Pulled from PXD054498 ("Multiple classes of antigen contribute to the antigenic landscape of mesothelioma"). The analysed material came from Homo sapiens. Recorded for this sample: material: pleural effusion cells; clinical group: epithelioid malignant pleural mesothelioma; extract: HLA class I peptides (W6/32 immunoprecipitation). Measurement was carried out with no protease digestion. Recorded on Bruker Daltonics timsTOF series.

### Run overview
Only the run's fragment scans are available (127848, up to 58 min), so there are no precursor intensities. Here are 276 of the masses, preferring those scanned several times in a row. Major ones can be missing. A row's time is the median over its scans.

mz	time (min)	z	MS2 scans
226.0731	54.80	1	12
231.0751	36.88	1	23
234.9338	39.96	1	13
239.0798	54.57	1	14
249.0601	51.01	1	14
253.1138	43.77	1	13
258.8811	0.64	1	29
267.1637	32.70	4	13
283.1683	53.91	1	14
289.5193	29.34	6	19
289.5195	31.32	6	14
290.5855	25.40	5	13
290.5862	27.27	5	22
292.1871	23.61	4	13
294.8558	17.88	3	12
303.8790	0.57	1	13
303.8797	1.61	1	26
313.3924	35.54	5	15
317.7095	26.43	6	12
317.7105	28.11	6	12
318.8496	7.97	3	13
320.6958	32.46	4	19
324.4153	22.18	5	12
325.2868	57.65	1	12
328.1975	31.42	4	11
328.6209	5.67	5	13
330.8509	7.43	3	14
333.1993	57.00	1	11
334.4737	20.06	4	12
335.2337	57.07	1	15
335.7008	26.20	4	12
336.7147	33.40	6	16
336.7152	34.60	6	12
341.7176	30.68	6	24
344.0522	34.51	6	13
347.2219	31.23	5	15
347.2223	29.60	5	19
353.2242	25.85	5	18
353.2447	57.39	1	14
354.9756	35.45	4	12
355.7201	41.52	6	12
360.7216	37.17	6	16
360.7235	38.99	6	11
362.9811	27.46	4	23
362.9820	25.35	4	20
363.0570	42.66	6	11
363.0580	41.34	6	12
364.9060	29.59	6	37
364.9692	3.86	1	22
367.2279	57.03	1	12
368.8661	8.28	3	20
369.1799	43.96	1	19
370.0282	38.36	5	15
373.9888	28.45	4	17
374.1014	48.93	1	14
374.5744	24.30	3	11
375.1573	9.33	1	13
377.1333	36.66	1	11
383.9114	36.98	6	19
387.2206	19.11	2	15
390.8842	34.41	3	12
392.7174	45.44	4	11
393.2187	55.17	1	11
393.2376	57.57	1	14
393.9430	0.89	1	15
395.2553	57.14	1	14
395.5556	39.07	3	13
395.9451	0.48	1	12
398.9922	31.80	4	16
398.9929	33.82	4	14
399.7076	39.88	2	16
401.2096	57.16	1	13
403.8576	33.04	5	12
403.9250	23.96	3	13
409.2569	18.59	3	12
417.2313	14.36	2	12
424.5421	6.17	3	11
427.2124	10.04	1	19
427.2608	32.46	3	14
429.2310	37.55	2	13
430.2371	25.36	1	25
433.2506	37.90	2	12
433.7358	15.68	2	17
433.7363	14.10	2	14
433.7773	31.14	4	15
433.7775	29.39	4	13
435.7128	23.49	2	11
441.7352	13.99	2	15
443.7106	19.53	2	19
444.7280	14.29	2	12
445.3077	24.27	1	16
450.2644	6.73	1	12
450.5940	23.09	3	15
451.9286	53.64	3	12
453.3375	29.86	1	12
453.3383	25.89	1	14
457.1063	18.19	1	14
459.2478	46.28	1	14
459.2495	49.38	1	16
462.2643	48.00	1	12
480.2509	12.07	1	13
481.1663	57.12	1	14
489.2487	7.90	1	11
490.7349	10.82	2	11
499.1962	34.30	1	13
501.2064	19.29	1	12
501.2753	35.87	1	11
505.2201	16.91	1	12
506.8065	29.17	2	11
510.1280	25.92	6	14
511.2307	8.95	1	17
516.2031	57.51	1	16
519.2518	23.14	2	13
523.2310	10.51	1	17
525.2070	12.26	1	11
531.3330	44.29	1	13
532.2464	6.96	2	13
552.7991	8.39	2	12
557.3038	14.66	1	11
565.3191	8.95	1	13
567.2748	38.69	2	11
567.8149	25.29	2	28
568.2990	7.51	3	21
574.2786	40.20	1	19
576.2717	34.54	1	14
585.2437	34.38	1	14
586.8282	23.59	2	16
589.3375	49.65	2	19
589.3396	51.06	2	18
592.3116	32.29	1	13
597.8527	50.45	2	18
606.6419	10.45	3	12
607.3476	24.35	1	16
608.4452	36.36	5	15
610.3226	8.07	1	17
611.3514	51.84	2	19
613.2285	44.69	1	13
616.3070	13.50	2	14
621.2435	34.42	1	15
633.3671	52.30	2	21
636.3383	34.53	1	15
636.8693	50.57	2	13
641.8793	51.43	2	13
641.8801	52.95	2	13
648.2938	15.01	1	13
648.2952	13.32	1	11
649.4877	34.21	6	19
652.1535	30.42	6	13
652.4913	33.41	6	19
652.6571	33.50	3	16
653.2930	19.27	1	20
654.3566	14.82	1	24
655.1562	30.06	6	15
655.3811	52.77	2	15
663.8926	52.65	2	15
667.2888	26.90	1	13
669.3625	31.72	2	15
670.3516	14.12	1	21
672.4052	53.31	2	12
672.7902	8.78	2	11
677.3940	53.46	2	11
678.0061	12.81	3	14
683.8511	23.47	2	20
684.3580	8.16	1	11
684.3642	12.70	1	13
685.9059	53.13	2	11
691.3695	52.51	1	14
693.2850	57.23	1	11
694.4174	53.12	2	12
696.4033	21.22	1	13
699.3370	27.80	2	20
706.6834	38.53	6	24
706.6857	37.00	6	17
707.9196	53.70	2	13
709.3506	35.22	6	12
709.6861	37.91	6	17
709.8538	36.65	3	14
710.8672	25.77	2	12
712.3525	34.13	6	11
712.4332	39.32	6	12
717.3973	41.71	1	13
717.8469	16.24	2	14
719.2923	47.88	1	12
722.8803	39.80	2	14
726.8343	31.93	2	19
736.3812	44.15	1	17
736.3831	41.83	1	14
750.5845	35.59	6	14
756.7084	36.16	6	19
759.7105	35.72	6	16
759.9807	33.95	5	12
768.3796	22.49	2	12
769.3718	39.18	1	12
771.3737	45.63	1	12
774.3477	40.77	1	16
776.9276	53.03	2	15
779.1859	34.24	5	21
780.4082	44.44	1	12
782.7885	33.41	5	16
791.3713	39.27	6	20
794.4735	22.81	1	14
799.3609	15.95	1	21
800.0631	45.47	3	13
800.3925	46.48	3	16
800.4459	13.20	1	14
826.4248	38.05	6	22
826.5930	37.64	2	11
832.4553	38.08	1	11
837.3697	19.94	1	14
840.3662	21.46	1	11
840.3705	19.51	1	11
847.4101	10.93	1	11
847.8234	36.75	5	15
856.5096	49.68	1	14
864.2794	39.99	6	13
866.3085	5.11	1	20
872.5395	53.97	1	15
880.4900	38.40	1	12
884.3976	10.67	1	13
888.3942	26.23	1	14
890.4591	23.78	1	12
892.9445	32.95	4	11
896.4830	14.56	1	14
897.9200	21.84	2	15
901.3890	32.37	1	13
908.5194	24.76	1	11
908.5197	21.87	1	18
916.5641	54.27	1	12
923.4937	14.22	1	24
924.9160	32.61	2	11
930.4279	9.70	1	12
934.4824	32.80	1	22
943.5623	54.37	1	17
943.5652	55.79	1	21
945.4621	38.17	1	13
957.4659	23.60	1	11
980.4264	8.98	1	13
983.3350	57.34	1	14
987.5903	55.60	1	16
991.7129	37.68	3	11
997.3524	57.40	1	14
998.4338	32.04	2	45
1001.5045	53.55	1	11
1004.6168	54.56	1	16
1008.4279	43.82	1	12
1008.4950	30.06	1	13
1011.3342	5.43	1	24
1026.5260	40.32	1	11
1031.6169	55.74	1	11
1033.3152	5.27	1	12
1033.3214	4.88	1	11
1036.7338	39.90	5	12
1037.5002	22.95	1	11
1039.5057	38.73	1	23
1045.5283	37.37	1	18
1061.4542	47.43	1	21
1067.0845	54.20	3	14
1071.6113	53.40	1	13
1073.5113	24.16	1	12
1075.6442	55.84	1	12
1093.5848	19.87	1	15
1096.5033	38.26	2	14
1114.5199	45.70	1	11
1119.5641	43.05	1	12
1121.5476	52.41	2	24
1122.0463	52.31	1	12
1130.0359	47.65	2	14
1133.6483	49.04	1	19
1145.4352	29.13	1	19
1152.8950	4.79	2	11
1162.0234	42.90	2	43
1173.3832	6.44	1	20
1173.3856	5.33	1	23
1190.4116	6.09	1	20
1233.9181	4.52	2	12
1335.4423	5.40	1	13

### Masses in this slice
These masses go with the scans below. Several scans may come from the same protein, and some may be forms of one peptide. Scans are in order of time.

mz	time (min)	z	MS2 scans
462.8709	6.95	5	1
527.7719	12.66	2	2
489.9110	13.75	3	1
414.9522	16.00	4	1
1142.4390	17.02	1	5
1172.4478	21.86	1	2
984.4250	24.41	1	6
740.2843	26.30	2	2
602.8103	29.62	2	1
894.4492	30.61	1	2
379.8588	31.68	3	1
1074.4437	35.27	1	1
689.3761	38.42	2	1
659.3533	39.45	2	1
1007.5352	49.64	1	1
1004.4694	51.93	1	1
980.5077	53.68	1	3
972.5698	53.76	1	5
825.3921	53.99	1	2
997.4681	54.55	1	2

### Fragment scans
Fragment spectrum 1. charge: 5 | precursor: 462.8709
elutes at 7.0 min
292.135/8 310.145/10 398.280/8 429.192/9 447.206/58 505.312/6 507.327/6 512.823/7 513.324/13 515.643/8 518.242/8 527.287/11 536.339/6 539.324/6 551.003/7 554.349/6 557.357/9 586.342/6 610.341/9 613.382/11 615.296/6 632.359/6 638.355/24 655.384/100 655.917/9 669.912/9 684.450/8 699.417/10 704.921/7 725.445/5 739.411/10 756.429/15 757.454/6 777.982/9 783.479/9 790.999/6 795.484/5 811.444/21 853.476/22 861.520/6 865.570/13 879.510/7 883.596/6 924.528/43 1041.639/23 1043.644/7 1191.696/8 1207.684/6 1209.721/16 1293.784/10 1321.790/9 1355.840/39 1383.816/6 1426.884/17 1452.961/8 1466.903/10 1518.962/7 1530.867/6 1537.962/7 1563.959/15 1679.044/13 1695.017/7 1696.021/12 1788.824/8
What each peak is:
447.206: y(4)
518.242: y(5) +A
615.296: y(6) +P
638.355: y(19)+++
398.280: b(3) +KIR
655.384: b(6) +AAD
783.479: b(7) +K
613.382: b(11)++
669.912: b(12)++ +L
1466.903: b(13) +K
1537.962: b(14) +A
513.324: b(14)+++
1696.021: b(16) +SA
429.192: y(4)-H2O
1321.790: b(12)-NH3
725.445: b(13)-NH3++
292.135: PGH internal
Possible identities:
1) KIRAADKRSKALKASAPAPGHH (prob. 0.90)
Source protein: ATP synthase F(0) complex subunit j, mitochondrial (ATP5MJ, P56378)

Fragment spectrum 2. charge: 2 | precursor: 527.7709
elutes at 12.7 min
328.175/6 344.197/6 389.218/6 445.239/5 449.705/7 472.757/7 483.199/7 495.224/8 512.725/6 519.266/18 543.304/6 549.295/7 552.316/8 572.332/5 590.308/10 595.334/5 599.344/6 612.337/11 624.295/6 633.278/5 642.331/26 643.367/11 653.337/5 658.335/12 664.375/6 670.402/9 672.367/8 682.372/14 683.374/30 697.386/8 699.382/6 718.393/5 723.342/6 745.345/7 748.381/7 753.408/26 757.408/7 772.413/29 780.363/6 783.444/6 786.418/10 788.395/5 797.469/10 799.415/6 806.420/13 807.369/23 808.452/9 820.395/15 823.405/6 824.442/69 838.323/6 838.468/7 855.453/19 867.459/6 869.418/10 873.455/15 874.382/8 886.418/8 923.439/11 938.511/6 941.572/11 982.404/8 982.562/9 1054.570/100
What each peak is:
682.372: y(6)
753.408: y(7) +A
824.442: y(8) +A
772.413: b(8)
873.455: b(9) +T
855.453: b(9)-H2O
Possible identities:
1) TEAAKGTLTY (prob. 0.99)
Source protein: Serine/threonine-protein kinase Sgk1 (SGK1, O00141)

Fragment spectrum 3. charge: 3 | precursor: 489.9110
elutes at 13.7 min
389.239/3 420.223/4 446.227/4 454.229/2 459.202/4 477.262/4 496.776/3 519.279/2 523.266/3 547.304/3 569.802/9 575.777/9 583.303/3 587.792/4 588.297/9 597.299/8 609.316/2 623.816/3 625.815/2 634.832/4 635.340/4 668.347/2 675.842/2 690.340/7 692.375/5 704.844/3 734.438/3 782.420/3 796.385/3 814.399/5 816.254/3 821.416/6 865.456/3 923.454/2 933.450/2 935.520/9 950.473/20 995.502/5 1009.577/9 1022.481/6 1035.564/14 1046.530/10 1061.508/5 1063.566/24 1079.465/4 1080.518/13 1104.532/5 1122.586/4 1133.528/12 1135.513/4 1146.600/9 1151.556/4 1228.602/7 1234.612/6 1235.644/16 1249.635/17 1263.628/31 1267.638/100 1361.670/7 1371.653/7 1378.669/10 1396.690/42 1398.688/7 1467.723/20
What each peak is:
446.227: y(3) +QLW
583.303: y(4) +H
782.420: y(6) +KA
1009.577: y(8) +AR
569.802: y(9)++ +E
1267.638: y(10) +E
1396.690: y(11) +E
814.399: b(7)
1022.481: b(9) +AH
575.777: b(10)++ +Q
1263.628: b(11) +L
496.776: y(8)-NH3++
1249.635: y(10)-H2O
625.815: y(10)-NH3++
1378.669: y(11)-H2O
690.340: y(11)-NH3++
796.385: b(7)-H2O
1133.528: b(10)-NH3
623.816: b(11)-NH3++
1235.644: a(11)
1467.723: parent
Possible identities:
1) AEEEARKAHQLW (prob. 0.99)
Source protein: MICOS complex subunit MIC60 (IMMT, Q16891)

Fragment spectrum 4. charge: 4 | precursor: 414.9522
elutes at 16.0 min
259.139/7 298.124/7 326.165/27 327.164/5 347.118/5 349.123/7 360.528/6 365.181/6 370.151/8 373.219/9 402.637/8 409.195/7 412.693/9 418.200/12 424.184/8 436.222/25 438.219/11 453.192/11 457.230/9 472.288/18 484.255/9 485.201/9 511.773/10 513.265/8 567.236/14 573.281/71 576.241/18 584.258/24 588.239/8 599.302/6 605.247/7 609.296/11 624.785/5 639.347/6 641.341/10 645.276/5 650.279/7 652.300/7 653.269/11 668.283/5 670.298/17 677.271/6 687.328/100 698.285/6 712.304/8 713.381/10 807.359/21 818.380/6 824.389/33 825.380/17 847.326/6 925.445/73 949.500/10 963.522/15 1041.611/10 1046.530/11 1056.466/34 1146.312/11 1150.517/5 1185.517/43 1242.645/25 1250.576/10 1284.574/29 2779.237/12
What each peak is:
436.222: y(3) +NFR
573.281: y(4) +H
687.328: y(5) +N
824.389: y(6) +H
412.693: y(6)++
925.445: y(7) +T
1056.466: y(8) +M
1185.517: y(9) +E
1284.574: y(10) +V
373.219: b(3) +KFP
472.288: b(4) +V
670.298: y(5)-NH3
807.359: y(6)-NH3
584.258: y(9)-H2O++
259.139: b(2)-NH3
326.165: PVE internal
370.151: MTH internal
327.164: PVE internal isotope
825.380: y(6) isotope
Possible identities:
1) KFPVEMTHNHNFR (prob. 0.99)
Source protein: Heparin cofactor 2 (SERPIND1, P05546)

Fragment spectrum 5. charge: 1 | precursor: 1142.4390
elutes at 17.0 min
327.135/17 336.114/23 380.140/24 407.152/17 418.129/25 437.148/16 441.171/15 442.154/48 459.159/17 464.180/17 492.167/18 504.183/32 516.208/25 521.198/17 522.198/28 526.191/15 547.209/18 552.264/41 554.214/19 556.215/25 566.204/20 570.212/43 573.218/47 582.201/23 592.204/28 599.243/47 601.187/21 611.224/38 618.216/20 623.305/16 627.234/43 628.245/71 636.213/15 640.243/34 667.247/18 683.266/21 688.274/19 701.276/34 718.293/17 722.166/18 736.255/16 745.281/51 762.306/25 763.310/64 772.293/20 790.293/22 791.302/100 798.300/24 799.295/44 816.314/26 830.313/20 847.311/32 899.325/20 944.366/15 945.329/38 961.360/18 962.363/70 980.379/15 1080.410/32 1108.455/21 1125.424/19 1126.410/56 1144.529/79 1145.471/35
What each peak is:
516.208: y(4)
573.218: y(5) +G
701.276: y(6) +Q
816.314: y(7) +D
327.135: b(2) +YY
442.154: b(3) +D
570.212: b(4) +Q
627.234: b(5) +G
790.293: b(6) +Y
847.311: b(7) +G
961.360: b(8) +N
798.300: y(7)-H2O
799.295: y(7)-NH3
962.363: y(8)-NH3
772.293: b(6)-H2O
599.243: a(5)
762.306: a(6)
1125.424: parent-NH3
407.152: YDQ internal
Possible identities:
1) YYDQGYGNY (prob. 0.99)
Source protein: Heterogeneous nuclear ribonucleoprotein D-like (HNRNPDL, O14979)

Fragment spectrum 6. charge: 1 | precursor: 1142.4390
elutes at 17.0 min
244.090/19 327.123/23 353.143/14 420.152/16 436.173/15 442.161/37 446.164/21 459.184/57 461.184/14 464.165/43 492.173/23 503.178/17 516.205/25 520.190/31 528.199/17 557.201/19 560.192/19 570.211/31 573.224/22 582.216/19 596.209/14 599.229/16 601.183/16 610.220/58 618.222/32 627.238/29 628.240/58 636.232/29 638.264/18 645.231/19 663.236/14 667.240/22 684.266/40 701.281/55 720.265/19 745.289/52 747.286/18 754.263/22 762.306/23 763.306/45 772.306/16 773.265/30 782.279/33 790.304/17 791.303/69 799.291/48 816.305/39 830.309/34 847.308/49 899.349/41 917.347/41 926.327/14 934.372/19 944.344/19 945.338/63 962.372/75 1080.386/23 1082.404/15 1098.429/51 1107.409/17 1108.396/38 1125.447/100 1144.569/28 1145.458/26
The same precursor as scan 5 and at about the same time. Recurring here: that scan's b(4), b(5), b(6), b(7), y(4), y(5), y(6) and y(7).
What each peak is:
353.143: y(3) +GNY
516.205: y(4) +Y
573.224: y(5) +G
701.281: y(6) +Q
816.305: y(7) +D
327.123: b(2) +YY
442.161: b(3) +D
570.211: b(4) +Q
627.238: b(5) +G
790.304: b(6) +Y
847.308: b(7) +G
684.266: y(6)-NH3
799.291: y(7)-NH3
610.220: b(5)-NH3
773.265: b(6)-NH3
830.309: b(7)-NH3
944.344: b(8)-NH3
762.306: a(6)
464.165: YDQG internal
Possible identities:
1) YYDQGYGNY (prob. 0.99)
Source protein: Heterogeneous nuclear ribonucleoprotein D-like (HNRNPDL, O14979)

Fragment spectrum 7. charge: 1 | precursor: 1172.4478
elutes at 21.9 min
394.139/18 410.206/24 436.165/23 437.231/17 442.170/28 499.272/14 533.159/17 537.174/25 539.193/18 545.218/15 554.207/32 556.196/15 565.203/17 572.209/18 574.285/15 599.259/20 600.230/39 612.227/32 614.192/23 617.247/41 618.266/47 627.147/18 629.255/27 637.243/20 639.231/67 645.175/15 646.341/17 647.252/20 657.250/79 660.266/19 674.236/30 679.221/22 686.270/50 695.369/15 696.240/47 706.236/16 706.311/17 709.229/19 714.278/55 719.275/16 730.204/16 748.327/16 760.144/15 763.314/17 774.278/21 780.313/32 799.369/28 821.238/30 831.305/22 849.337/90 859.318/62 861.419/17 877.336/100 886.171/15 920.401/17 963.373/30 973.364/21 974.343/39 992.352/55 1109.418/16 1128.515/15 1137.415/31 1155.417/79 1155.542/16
What each peak is:
617.247: y(5)
780.313: y(6) +Y
556.196: b(5)
657.250: b(6) +T
714.278: b(7) +G
877.336: b(8) +Y
599.259: y(5)-H2O
600.230: y(5)-NH3
763.314: y(6)-NH3
639.231: b(6)-H2O
696.240: b(7)-H2O
859.318: b(8)-H2O
973.364: b(9)-H2O
974.343: b(9)-NH3
629.255: a(6)
686.270: a(7)
849.337: a(8)
1155.417: parent-NH3
Possible identities:
1) GGYDYTGYNY (prob. 0.99)
Source protein: Heterogeneous nuclear ribonucleoprotein D-like (HNRNPDL, O14979)

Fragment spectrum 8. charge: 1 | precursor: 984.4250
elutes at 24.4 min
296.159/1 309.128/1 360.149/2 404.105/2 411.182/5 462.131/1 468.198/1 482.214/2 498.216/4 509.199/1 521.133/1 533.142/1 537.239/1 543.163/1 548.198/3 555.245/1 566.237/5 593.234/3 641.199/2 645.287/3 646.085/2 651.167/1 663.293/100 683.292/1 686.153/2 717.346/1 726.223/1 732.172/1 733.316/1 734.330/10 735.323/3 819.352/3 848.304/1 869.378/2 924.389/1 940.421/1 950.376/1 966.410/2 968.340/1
What each peak is:
566.237: y(5)
663.293: y(6) +P
734.330: y(7) +A
819.352: b(8)
645.287: y(6)-H2O
498.216: b(5)-H2O
966.410: parent-H2O
296.159: PPT internal
411.182: PPTD internal
735.323: y(7) isotope
Possible identities:
1) SYAPPTDSF (prob. 0.99)
Source protein: Serine/threonine-protein kinase Sgk1 (SGK1, O00141)

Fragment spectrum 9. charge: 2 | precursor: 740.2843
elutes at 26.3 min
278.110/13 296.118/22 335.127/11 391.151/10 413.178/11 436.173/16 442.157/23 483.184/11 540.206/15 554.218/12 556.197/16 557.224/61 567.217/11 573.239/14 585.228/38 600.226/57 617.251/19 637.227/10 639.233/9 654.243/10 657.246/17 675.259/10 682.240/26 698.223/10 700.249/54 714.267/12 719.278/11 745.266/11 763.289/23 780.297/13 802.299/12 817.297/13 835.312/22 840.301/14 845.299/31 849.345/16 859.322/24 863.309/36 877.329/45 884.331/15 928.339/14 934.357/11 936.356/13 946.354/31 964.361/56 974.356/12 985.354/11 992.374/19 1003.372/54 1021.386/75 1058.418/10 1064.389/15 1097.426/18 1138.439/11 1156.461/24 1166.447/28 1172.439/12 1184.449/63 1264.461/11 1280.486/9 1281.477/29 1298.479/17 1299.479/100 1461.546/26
Relative to scan 7, this peptide measures about 307.11 Da heavier. The peaks in common include that scan's y(5) and y(6). Moved by the same mass: that scan's b(5) to 863.309 (b(8) here), b(6) to 964.361 (b(9) here), b(7) to 1021.386 (b(10) here), b(8) to 1184.449 (b(11) here).
What each peak is:
296.118: y(2) +NY
617.251: y(5) +TGY
780.297: y(6) +Y
1058.418: y(8) +YD
1172.439: y(10) +GG
585.228: b(6)
700.249: b(7) +D
863.309: b(8) +Y
964.361: b(9) +T
1021.386: b(10) +G
1184.449: b(11) +Y
1298.479: b(12) +N
278.110: y(2)-H2O
442.157: y(3)-NH3
600.226: y(5)-NH3
763.289: y(6)-NH3
877.329: y(7)-H2O
1097.426: y(9)-H2O
567.217: b(6)-H2O
682.240: b(7)-H2O
845.299: b(8)-H2O
946.354: b(9)-H2O
1003.372: b(10)-H2O
1166.447: b(11)-H2O
1280.486: b(12)-H2O
1281.477: b(12)-NH3
557.224: a(6)
835.312: a(8)
936.356: a(9)
1156.461: a(11)
335.127: GYN internal
436.173: TGYN internal
Possible identities:
1) SGYGGYDYTGYNY (prob. 0.99)
Source protein: Heterogeneous nuclear ribonucleoprotein D-like (HNRNPDL, O14979)

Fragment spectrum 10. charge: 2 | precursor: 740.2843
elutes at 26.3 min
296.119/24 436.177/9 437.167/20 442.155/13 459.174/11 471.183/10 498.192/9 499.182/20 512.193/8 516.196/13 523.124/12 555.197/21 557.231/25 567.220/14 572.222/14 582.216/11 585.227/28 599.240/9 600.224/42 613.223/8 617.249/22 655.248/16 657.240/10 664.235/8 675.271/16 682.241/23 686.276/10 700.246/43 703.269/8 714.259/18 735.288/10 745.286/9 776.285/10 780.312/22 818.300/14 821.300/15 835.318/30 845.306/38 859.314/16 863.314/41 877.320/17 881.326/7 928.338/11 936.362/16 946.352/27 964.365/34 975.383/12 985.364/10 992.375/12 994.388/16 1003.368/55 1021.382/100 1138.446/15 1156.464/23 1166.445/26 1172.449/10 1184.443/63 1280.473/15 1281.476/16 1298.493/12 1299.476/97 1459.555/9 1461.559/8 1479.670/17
The same precursor as scan 9 and at about the same time. Recurring here: that scan's b(9), b(10), b(11), b(12), y(2), y(5), y(6) and y(10).
What each peak is:
296.119: y(2) +NY
459.174: y(3) +Y
516.196: y(4) +G
617.249: y(5) +T
780.312: y(6) +Y
1172.449: y(10)
585.227: b(6)
700.246: b(7) +D
863.314: b(8) +Y
964.365: b(9) +T
1021.382: b(10) +G
1184.443: b(11) +Y
1298.493: b(12) +N
442.155: y(3)-NH3
498.192: y(4)-H2O
499.182: y(4)-NH3
599.240: y(5)-H2O
600.224: y(5)-NH3
877.320: y(7)-H2O
567.220: b(6)-H2O
682.241: b(7)-H2O
845.306: b(8)-H2O
946.352: b(9)-H2O
1003.368: b(10)-H2O
1166.445: b(11)-H2O
1280.473: b(12)-H2O
1281.476: b(12)-NH3
557.231: a(6)
835.318: a(8)
936.362: a(9)
1156.464: a(11)
436.177: TGYN internal
437.167: DYTG internal
Possible identities:
1) SGYGGYDYTGYNY (prob. 0.99)
Source protein: Heterogeneous nuclear ribonucleoprotein D-like (HNRNPDL, O14979)

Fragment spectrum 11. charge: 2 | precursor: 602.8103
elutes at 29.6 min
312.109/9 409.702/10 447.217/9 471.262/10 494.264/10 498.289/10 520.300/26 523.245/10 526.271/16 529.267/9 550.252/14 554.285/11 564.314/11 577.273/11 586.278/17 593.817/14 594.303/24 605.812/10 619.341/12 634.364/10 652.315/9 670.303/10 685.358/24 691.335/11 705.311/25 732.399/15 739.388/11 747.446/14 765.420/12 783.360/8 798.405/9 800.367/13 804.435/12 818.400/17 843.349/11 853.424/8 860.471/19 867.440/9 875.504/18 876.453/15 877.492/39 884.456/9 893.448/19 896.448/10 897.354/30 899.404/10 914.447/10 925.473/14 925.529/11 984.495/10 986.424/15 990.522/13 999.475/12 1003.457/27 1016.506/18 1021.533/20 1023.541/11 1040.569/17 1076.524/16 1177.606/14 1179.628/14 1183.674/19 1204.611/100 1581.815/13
What each peak is:
586.278: y(4)
685.358: y(5) +V
800.367: y(6) +D
1076.524: y(8) +YL
619.341: b(5)
747.446: b(6) +K
1023.541: b(8) +FE
783.360: y(6)-NH3
896.448: y(7)-NH3
877.492: b(7)-NH3
593.817: parent-H2O++
594.303: parent-NH3++
1204.611: parent
Possible identities:
1) KYLDVKFEY (prob. 0.99)
Source protein: PRKCA-binding protein (PICK1, Q9NRD5)

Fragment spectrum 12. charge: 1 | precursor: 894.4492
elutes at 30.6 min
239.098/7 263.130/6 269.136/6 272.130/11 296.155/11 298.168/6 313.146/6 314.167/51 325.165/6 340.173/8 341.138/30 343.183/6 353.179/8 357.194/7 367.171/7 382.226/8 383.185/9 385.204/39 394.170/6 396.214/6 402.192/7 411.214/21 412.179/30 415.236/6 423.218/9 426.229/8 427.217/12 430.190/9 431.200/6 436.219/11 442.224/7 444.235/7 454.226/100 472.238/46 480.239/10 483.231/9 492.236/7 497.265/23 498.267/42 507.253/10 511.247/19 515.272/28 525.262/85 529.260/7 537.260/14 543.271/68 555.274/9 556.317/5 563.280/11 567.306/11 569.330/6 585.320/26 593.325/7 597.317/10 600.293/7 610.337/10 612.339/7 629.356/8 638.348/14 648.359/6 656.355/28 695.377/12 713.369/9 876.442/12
What each peak is:
239.098: y(2) +GY
423.218: y(4) +AL
314.167: b(3) +AEI
385.204: b(4) +A
472.238: b(5) +S
543.271: b(6) +A
656.355: b(7) +L
713.369: b(8) +G
492.236: y(5)-H2O
563.280: y(6)-H2O
454.226: b(5)-H2O
525.262: b(6)-H2O
638.348: b(7)-H2O
444.235: a(5)
515.272: a(6)
876.442: parent-H2O
Possible identities:
1) AEIASALGY (prob. 0.99)
Source protein: Serine/threonine-protein kinase Sgk1 (SGK1, O00141) (or a close relative)

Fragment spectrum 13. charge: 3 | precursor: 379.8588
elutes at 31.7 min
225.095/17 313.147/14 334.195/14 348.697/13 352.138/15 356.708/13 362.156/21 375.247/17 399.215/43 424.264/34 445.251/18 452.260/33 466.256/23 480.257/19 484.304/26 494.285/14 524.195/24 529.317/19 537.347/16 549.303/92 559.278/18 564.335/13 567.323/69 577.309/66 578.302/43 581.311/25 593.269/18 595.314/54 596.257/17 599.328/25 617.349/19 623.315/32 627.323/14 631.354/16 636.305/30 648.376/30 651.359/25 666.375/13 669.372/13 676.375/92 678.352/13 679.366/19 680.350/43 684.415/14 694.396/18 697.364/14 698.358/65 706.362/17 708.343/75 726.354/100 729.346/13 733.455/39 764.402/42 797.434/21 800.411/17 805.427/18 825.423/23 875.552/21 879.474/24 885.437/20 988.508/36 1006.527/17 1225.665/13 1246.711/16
What each peak is:
636.305: y(5)
764.402: y(6) +K
1006.527: y(8) +EI
726.354: b(6)
825.423: b(7) +V
988.508: y(8)-H2O
708.343: b(6)-H2O
698.358: a(6)
797.434: a(7)
452.260: KSHV internal
Possible identities:
1) MEIKSHVFF (prob. 0.99)
Source protein: Serine/threonine-protein kinase Sgk1 (SGK1, O00141)

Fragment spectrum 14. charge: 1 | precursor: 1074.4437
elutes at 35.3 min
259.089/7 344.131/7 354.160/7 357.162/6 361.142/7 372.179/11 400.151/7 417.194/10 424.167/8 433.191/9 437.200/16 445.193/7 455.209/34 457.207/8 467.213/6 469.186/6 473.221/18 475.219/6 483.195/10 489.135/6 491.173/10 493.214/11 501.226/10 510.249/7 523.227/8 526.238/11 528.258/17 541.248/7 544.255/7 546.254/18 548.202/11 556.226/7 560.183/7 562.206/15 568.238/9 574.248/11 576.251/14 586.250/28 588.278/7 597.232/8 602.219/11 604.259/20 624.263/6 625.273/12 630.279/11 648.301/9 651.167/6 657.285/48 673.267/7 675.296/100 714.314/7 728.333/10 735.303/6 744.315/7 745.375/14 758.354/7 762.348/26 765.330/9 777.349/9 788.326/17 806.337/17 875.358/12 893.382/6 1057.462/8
What each peak is:
400.151: y(3) +MSY
602.219: y(5) +MA
259.089: b(2) +EE
372.179: b(3) +L
473.221: b(4) +T
604.259: b(5) +M
675.296: b(6) +A
806.337: b(7) +M
893.382: b(8) +S
455.209: b(4)-H2O
586.250: b(5)-H2O
657.285: b(6)-H2O
788.326: b(7)-H2O
875.358: b(8)-H2O
475.219: ELTM internal
Possible identities:
1) EELTMAMSY (prob. 0.99)
Source protein: Sequestosome-1 (SQSTM1, Q13501)

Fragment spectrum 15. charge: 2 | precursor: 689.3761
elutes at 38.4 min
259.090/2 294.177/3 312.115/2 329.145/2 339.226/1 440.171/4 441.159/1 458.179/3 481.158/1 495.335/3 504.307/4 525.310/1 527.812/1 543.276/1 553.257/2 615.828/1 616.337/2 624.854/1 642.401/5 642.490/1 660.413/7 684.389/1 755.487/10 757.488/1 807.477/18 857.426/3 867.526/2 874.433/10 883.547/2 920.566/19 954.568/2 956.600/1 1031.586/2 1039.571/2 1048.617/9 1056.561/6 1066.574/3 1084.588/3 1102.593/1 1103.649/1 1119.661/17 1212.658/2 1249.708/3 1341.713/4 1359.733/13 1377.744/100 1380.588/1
What each peak is:
294.177: y(2) +KF
504.307: y(4) +PL
660.413: y(5) +R
807.477: y(6) +F
920.566: y(7) +I
1048.617: y(8) +Q
1119.661: y(9) +A
624.854: y(10)++ +E
259.090: b(2) +EE
458.179: b(4) +AQ
874.433: b(7) +IFR
1084.588: b(9) +PL
1212.658: b(10) +K
1031.586: y(8)-NH3
616.337: y(10)-NH3++
312.115: b(3)-H2O
440.171: b(4)-H2O
441.159: b(4)-NH3
553.257: b(5)-H2O
1066.574: b(9)-H2O
1056.561: a(9)
1377.744: parent
329.145: EAQ internal
495.335: RPLK internal
Possible identities:
1) EEAQIFRPLKF (prob. 0.99)
Source protein: 116 kDa U5 small nuclear ribonucleoprotein component (EFTUD2, Q15029)

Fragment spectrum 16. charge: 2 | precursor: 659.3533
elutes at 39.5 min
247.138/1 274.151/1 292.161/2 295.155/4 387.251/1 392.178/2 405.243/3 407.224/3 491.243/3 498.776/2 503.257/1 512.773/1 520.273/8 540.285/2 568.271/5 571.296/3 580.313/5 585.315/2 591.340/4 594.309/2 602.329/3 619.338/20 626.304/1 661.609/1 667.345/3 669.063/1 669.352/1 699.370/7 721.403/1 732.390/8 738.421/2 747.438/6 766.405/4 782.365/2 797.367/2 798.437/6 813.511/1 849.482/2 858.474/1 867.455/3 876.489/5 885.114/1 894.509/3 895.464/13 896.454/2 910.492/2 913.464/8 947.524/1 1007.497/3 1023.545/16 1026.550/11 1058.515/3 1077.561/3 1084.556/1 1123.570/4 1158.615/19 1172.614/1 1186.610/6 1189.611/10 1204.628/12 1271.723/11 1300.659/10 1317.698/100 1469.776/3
Against scan 11, the neutral mass is about 113.09 Da heavier. Recurring here: scan 11's b(5), b(6) and b(8). Moved by the same mass: that scan's y(4) to 699.370 (y(5) here), y(5) to 798.437 (y(6) here), y(6) to 913.464 (y(7) here), y(8) to 1189.611 (y(9) here).
What each peak is:
699.370: y(5)
798.437: y(6) +V
913.464: y(7) +D
1026.550: y(8) +L
1189.611: y(9) +Y
292.161: b(2) +KY
405.243: b(3) +L
520.273: b(4) +D
619.338: b(5) +V
747.438: b(6) +K
894.509: b(7) +F
1023.545: b(8) +E
1186.610: b(9) +Y
895.464: y(7)-H2O
274.151: b(2)-H2O
503.257: b(4)-NH3
876.489: b(7)-H2O
591.340: a(5)
1158.615: a(9)
1317.698: parent
392.178: YLD internal
491.243: YLDV internal
568.271: KFEY internal
896.454: y(7)-H2O isotope
Possible identities:
1) KYLDVKFEYL (prob. 0.99)
Source protein: PRKCA-binding protein (PICK1, Q9NRD5)

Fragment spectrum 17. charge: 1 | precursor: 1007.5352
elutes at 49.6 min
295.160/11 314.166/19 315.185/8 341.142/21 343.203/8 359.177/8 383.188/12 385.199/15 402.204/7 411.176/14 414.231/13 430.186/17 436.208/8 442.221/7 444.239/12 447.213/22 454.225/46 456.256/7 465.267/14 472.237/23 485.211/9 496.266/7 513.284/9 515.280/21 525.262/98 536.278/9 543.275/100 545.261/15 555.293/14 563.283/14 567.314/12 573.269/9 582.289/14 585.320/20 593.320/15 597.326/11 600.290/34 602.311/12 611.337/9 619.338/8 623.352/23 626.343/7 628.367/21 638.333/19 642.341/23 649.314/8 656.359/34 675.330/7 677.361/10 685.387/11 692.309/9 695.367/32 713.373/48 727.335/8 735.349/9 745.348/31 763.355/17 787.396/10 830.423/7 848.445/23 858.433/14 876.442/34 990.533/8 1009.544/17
Relative to scan 12, this peptide measures about 113.09 Da heavier. Recurring here: that scan's b(3), b(4), b(5), b(6), b(7) and b(8).
What each peak is:
295.160: y(2) +YL
465.267: y(4) +LG
623.352: y(6) +SA
314.166: b(3) +AEI
385.199: b(4) +A
472.237: b(5) +S
543.275: b(6) +A
656.359: b(7) +L
713.373: b(8) +G
876.442: b(9) +Y
454.225: b(5)-H2O
525.262: b(6)-H2O
638.333: b(7)-H2O
695.367: b(8)-H2O
858.433: b(9)-H2O
444.239: a(5)
515.280: a(6)
628.367: a(7)
685.387: a(8)
848.445: a(9)
990.533: parent-NH3
Possible identities:
1) AEIASALGYL (prob. 0.99)
Source protein: Serine/threonine-protein kinase Sgk1 (SGK1, O00141) (or a close relative)

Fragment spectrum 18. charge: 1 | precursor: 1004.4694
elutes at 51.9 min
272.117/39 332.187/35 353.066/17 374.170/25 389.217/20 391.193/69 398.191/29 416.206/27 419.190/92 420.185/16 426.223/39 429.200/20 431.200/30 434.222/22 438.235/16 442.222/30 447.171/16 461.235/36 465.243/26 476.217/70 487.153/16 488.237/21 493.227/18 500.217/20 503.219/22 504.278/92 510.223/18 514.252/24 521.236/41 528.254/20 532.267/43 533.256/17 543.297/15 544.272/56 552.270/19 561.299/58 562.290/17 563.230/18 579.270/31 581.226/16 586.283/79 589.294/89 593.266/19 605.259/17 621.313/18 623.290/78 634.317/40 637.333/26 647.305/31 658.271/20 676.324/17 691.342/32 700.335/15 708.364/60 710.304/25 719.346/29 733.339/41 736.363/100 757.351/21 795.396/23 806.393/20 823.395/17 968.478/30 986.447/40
What each peak is:
586.283: y(5)
733.339: y(6) +F
272.117: b(3) +AEA
419.190: b(4) +F
532.267: b(5) +L
589.294: b(6) +G
736.363: b(7) +F
823.395: b(8) +S
391.193: a(4)
504.278: a(5)
561.299: a(6)
708.364: a(7)
795.396: a(8)
986.447: parent-H2O
389.217: AFLG internal
461.235: EAFL internal
465.243: FLGF internal
Possible identities:
1) AEAFLGFSY (prob. 0.99)
Source protein: Serine/threonine-protein kinase Sgk1 (SGK1, O00141)

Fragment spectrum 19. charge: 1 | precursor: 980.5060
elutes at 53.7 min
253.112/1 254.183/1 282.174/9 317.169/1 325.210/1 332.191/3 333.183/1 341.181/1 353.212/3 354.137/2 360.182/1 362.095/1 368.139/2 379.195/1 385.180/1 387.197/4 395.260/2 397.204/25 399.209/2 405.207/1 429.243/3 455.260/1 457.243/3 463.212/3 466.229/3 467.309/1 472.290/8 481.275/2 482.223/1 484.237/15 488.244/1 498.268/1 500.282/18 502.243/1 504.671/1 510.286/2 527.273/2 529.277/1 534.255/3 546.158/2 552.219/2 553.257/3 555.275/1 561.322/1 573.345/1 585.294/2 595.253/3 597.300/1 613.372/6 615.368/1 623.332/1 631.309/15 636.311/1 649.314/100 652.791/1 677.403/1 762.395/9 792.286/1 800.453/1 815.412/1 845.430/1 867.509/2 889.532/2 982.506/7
What each peak is:
253.112: y(2) +SF
368.139: y(3) +D
649.314: y(6) +PAI
762.395: y(7) +I
332.191: b(3) +AFI
429.243: b(4) +P
500.282: b(5) +A
613.372: b(6) +I
815.412: b(8) +DS
463.212: y(4)-H2O
534.255: y(5)-H2O
631.309: y(6)-H2O
472.290: a(5)
282.174: IPA internal
395.260: IPAI internal
397.204: PAID internal
484.237: PAIDS internal
Possible identities:
1) AFIPAIDSF (prob. 0.99)
Source protein: 116 kDa U5 small nuclear ribonucleoprotein component (EFTUD2, Q15029)

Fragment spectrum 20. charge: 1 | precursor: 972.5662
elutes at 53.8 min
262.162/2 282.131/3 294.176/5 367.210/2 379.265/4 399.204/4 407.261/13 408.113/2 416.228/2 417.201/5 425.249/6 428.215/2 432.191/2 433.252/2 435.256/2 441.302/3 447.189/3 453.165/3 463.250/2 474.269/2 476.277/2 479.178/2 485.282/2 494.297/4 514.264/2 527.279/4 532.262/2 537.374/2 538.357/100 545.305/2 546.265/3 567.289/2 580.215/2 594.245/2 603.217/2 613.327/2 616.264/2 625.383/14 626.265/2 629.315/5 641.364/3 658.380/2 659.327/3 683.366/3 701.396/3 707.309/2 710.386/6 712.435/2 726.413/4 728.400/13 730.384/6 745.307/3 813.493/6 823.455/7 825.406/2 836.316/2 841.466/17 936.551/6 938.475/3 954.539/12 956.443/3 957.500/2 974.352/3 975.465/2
What each peak is:
441.302: y(4)
538.357: y(5) +P
625.383: y(6) +S
712.435: y(7) +S
532.262: b(5)
629.315: b(6) +P
728.400: b(7) +V
841.466: b(8) +I
417.201: b(4)-H2O
514.264: b(5)-H2O
710.386: b(7)-H2O
823.455: b(8)-H2O
954.539: parent-H2O
294.176: PPV internal
407.261: PPVI internal
Possible identities:
1) LFSSPPVIL (prob. 0.95)
Source protein: Major prion protein (PRNP, P04156)

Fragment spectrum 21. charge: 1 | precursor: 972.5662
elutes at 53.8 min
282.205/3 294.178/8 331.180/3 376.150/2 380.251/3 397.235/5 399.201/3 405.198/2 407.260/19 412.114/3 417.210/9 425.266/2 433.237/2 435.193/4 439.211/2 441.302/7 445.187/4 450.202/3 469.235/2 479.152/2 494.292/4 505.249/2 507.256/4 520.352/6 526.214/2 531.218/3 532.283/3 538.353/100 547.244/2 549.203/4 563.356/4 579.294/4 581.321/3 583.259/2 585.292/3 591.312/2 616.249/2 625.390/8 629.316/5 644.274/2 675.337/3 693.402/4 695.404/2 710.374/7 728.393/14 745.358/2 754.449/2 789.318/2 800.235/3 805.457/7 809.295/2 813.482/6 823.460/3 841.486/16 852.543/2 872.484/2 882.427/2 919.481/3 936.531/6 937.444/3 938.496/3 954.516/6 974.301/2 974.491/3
The same precursor as scan 20 and at about the same time. Shared peaks include scan 20's b(6), b(7), y(4), y(5) and y(6).
What each peak is:
441.302: y(4)
538.353: y(5) +P
625.390: y(6) +S
532.283: b(5)
629.316: b(6) +P
728.393: b(7) +V
841.486: b(8) +I
417.210: b(4)-H2O
710.374: b(7)-H2O
823.460: b(8)-H2O
813.482: a(8)
294.178: PPV internal
407.260: PPVI internal
Possible identities:
1) LFSSPPVIL (prob. 0.98)
Source protein: Major prion protein (PRNP, P04156)

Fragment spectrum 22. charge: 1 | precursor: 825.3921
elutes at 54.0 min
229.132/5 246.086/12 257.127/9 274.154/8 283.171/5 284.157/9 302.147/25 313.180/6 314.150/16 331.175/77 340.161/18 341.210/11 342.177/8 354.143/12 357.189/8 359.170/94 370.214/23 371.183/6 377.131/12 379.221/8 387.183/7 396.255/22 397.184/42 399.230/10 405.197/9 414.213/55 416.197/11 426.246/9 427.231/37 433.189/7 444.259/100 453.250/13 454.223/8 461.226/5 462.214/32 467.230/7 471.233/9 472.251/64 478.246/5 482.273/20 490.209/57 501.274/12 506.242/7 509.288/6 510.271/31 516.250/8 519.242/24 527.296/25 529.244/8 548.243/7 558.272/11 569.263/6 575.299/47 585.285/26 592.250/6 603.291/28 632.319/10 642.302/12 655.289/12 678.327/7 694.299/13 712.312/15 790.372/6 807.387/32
What each peak is:
354.143: y(3) +MGF
467.230: y(4) +L
655.289: y(6) +MG
712.312: y(7) +G
302.147: b(3) +IGM
359.170: b(4) +G
472.251: b(5) +L
603.291: b(6) +M
585.285: b(6)-H2O
642.302: b(7)-H2O
274.154: a(3)
331.175: a(4)
444.259: a(5)
575.299: a(6)
807.387: parent-H2O
246.086: GMG internal
433.189: MGLM internal
Possible identities:
1) IGMGLMGF (prob. 0.95)
Source protein: ATP synthase F(0) complex subunit j, mitochondrial (ATP5MJ, P56378)

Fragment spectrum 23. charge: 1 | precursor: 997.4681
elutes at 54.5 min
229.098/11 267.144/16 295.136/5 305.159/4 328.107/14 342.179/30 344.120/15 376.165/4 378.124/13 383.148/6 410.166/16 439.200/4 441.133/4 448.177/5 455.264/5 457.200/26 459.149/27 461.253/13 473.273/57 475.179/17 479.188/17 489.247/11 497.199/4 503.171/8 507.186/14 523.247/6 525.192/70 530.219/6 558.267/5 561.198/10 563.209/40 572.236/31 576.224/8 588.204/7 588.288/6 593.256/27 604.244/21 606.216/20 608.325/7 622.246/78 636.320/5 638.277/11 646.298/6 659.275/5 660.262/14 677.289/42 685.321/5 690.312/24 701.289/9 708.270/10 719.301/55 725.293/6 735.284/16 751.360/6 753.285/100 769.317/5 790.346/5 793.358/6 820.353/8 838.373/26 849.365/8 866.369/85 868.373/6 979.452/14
What each peak is:
473.273: y(4)
588.288: y(5) +D
295.136: b(2) +FF
410.166: b(3) +D
525.192: b(4) +D
622.246: b(5) +P
753.285: b(6) +M
866.369: b(7) +L
455.264: y(4)-H2O
685.321: y(6)-H2O
507.186: b(4)-H2O
604.244: b(5)-H2O
735.284: b(6)-H2O
267.144: a(2)
497.199: a(4)
725.293: a(6)
838.373: a(7)
979.452: parent-H2O
229.098: PM internal
328.107: DDP internal
342.179: PML internal
344.120: DPM internal
378.124: FDD internal
457.200: DPML internal
459.149: DDPM internal
475.179: FDDP internal
Possible identities:
1) FFDDPMLL (prob. 0.99)
Source protein: 116 kDa U5 small nuclear ribonucleoprotein component (EFTUD2, Q15029)

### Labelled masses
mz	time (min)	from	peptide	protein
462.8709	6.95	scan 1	KIRAADKRSKALKASAPAPGHH	ATP5MJ
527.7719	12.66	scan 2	TEAAKGTLTY	SGK1
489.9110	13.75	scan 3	AEEEARKAHQLW	IMMT
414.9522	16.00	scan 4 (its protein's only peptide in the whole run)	KFPVEMTHNHNFR	SERPIND1 (rests on one peptide)
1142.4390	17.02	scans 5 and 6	YYDQGYGNY	HNRNPDL
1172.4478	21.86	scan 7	GGYDYTGYNY	HNRNPDL
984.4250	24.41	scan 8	SYAPPTDSF	SGK1
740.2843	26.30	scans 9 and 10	SGYGGYDYTGYNY	HNRNPDL
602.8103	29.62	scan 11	KYLDVKFEY	PICK1
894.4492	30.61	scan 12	AEIASALGY	SGK1 (or a close relative)
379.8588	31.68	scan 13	MEIKSHVFF	SGK1
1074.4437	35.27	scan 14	EELTMAMSY	SQSTM1
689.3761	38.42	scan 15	EEAQIFRPLKF	EFTUD2
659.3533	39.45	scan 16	KYLDVKFEYL	PICK1
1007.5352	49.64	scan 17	AEIASALGYL	SGK1 (or a close relative)
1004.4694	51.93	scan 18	AEAFLGFSY	SGK1
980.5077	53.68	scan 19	AFIPAIDSF	EFTUD2
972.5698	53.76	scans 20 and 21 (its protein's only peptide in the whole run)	LFSSPPVIL	PRNP (rests on one peptide)
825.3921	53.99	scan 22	IGMGLMGF	ATP5MJ
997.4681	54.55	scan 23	FFDDPMLL	EFTUD2

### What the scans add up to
- Scans 1 and 22: 2 peptides of ATP synthase F(0) complex subunit j, mitochondrial (ATP5MJ, P56378). These scans cover residues 26-33 and 37-58 of its 58 residues.
- Scans 2, 8, 12, 13, 17 and 18: 6 peptides of Serine/threonine-protein kinase Sgk1 (SGK1, O00141). These scans cover residues 5-14, 204-213, 347-355 and 415-430 of its 431 residues. 2 of the peptides could also come from a close relative.
- Scans 5, 6, 7, 9 and 10: 3 peptides of Heterogeneous nuclear ribonucleoprotein D-like (HNRNPDL, O14979). These scans cover residues 353-361 and 372-384 of its 420 residues.
- Scans 11 and 16: 2 peptides of PRKCA-binding protein (PICK1, Q9NRD5). These scans cover residues 252-261 of its 415 residues.
- Scans 15, 19 and 23: 3 peptides of 116 kDa U5 small nuclear ribonucleoprotein component (EFTUD2, Q15029). These scans cover residues 572-582, 873-881 and 952-959 of its 972 residues.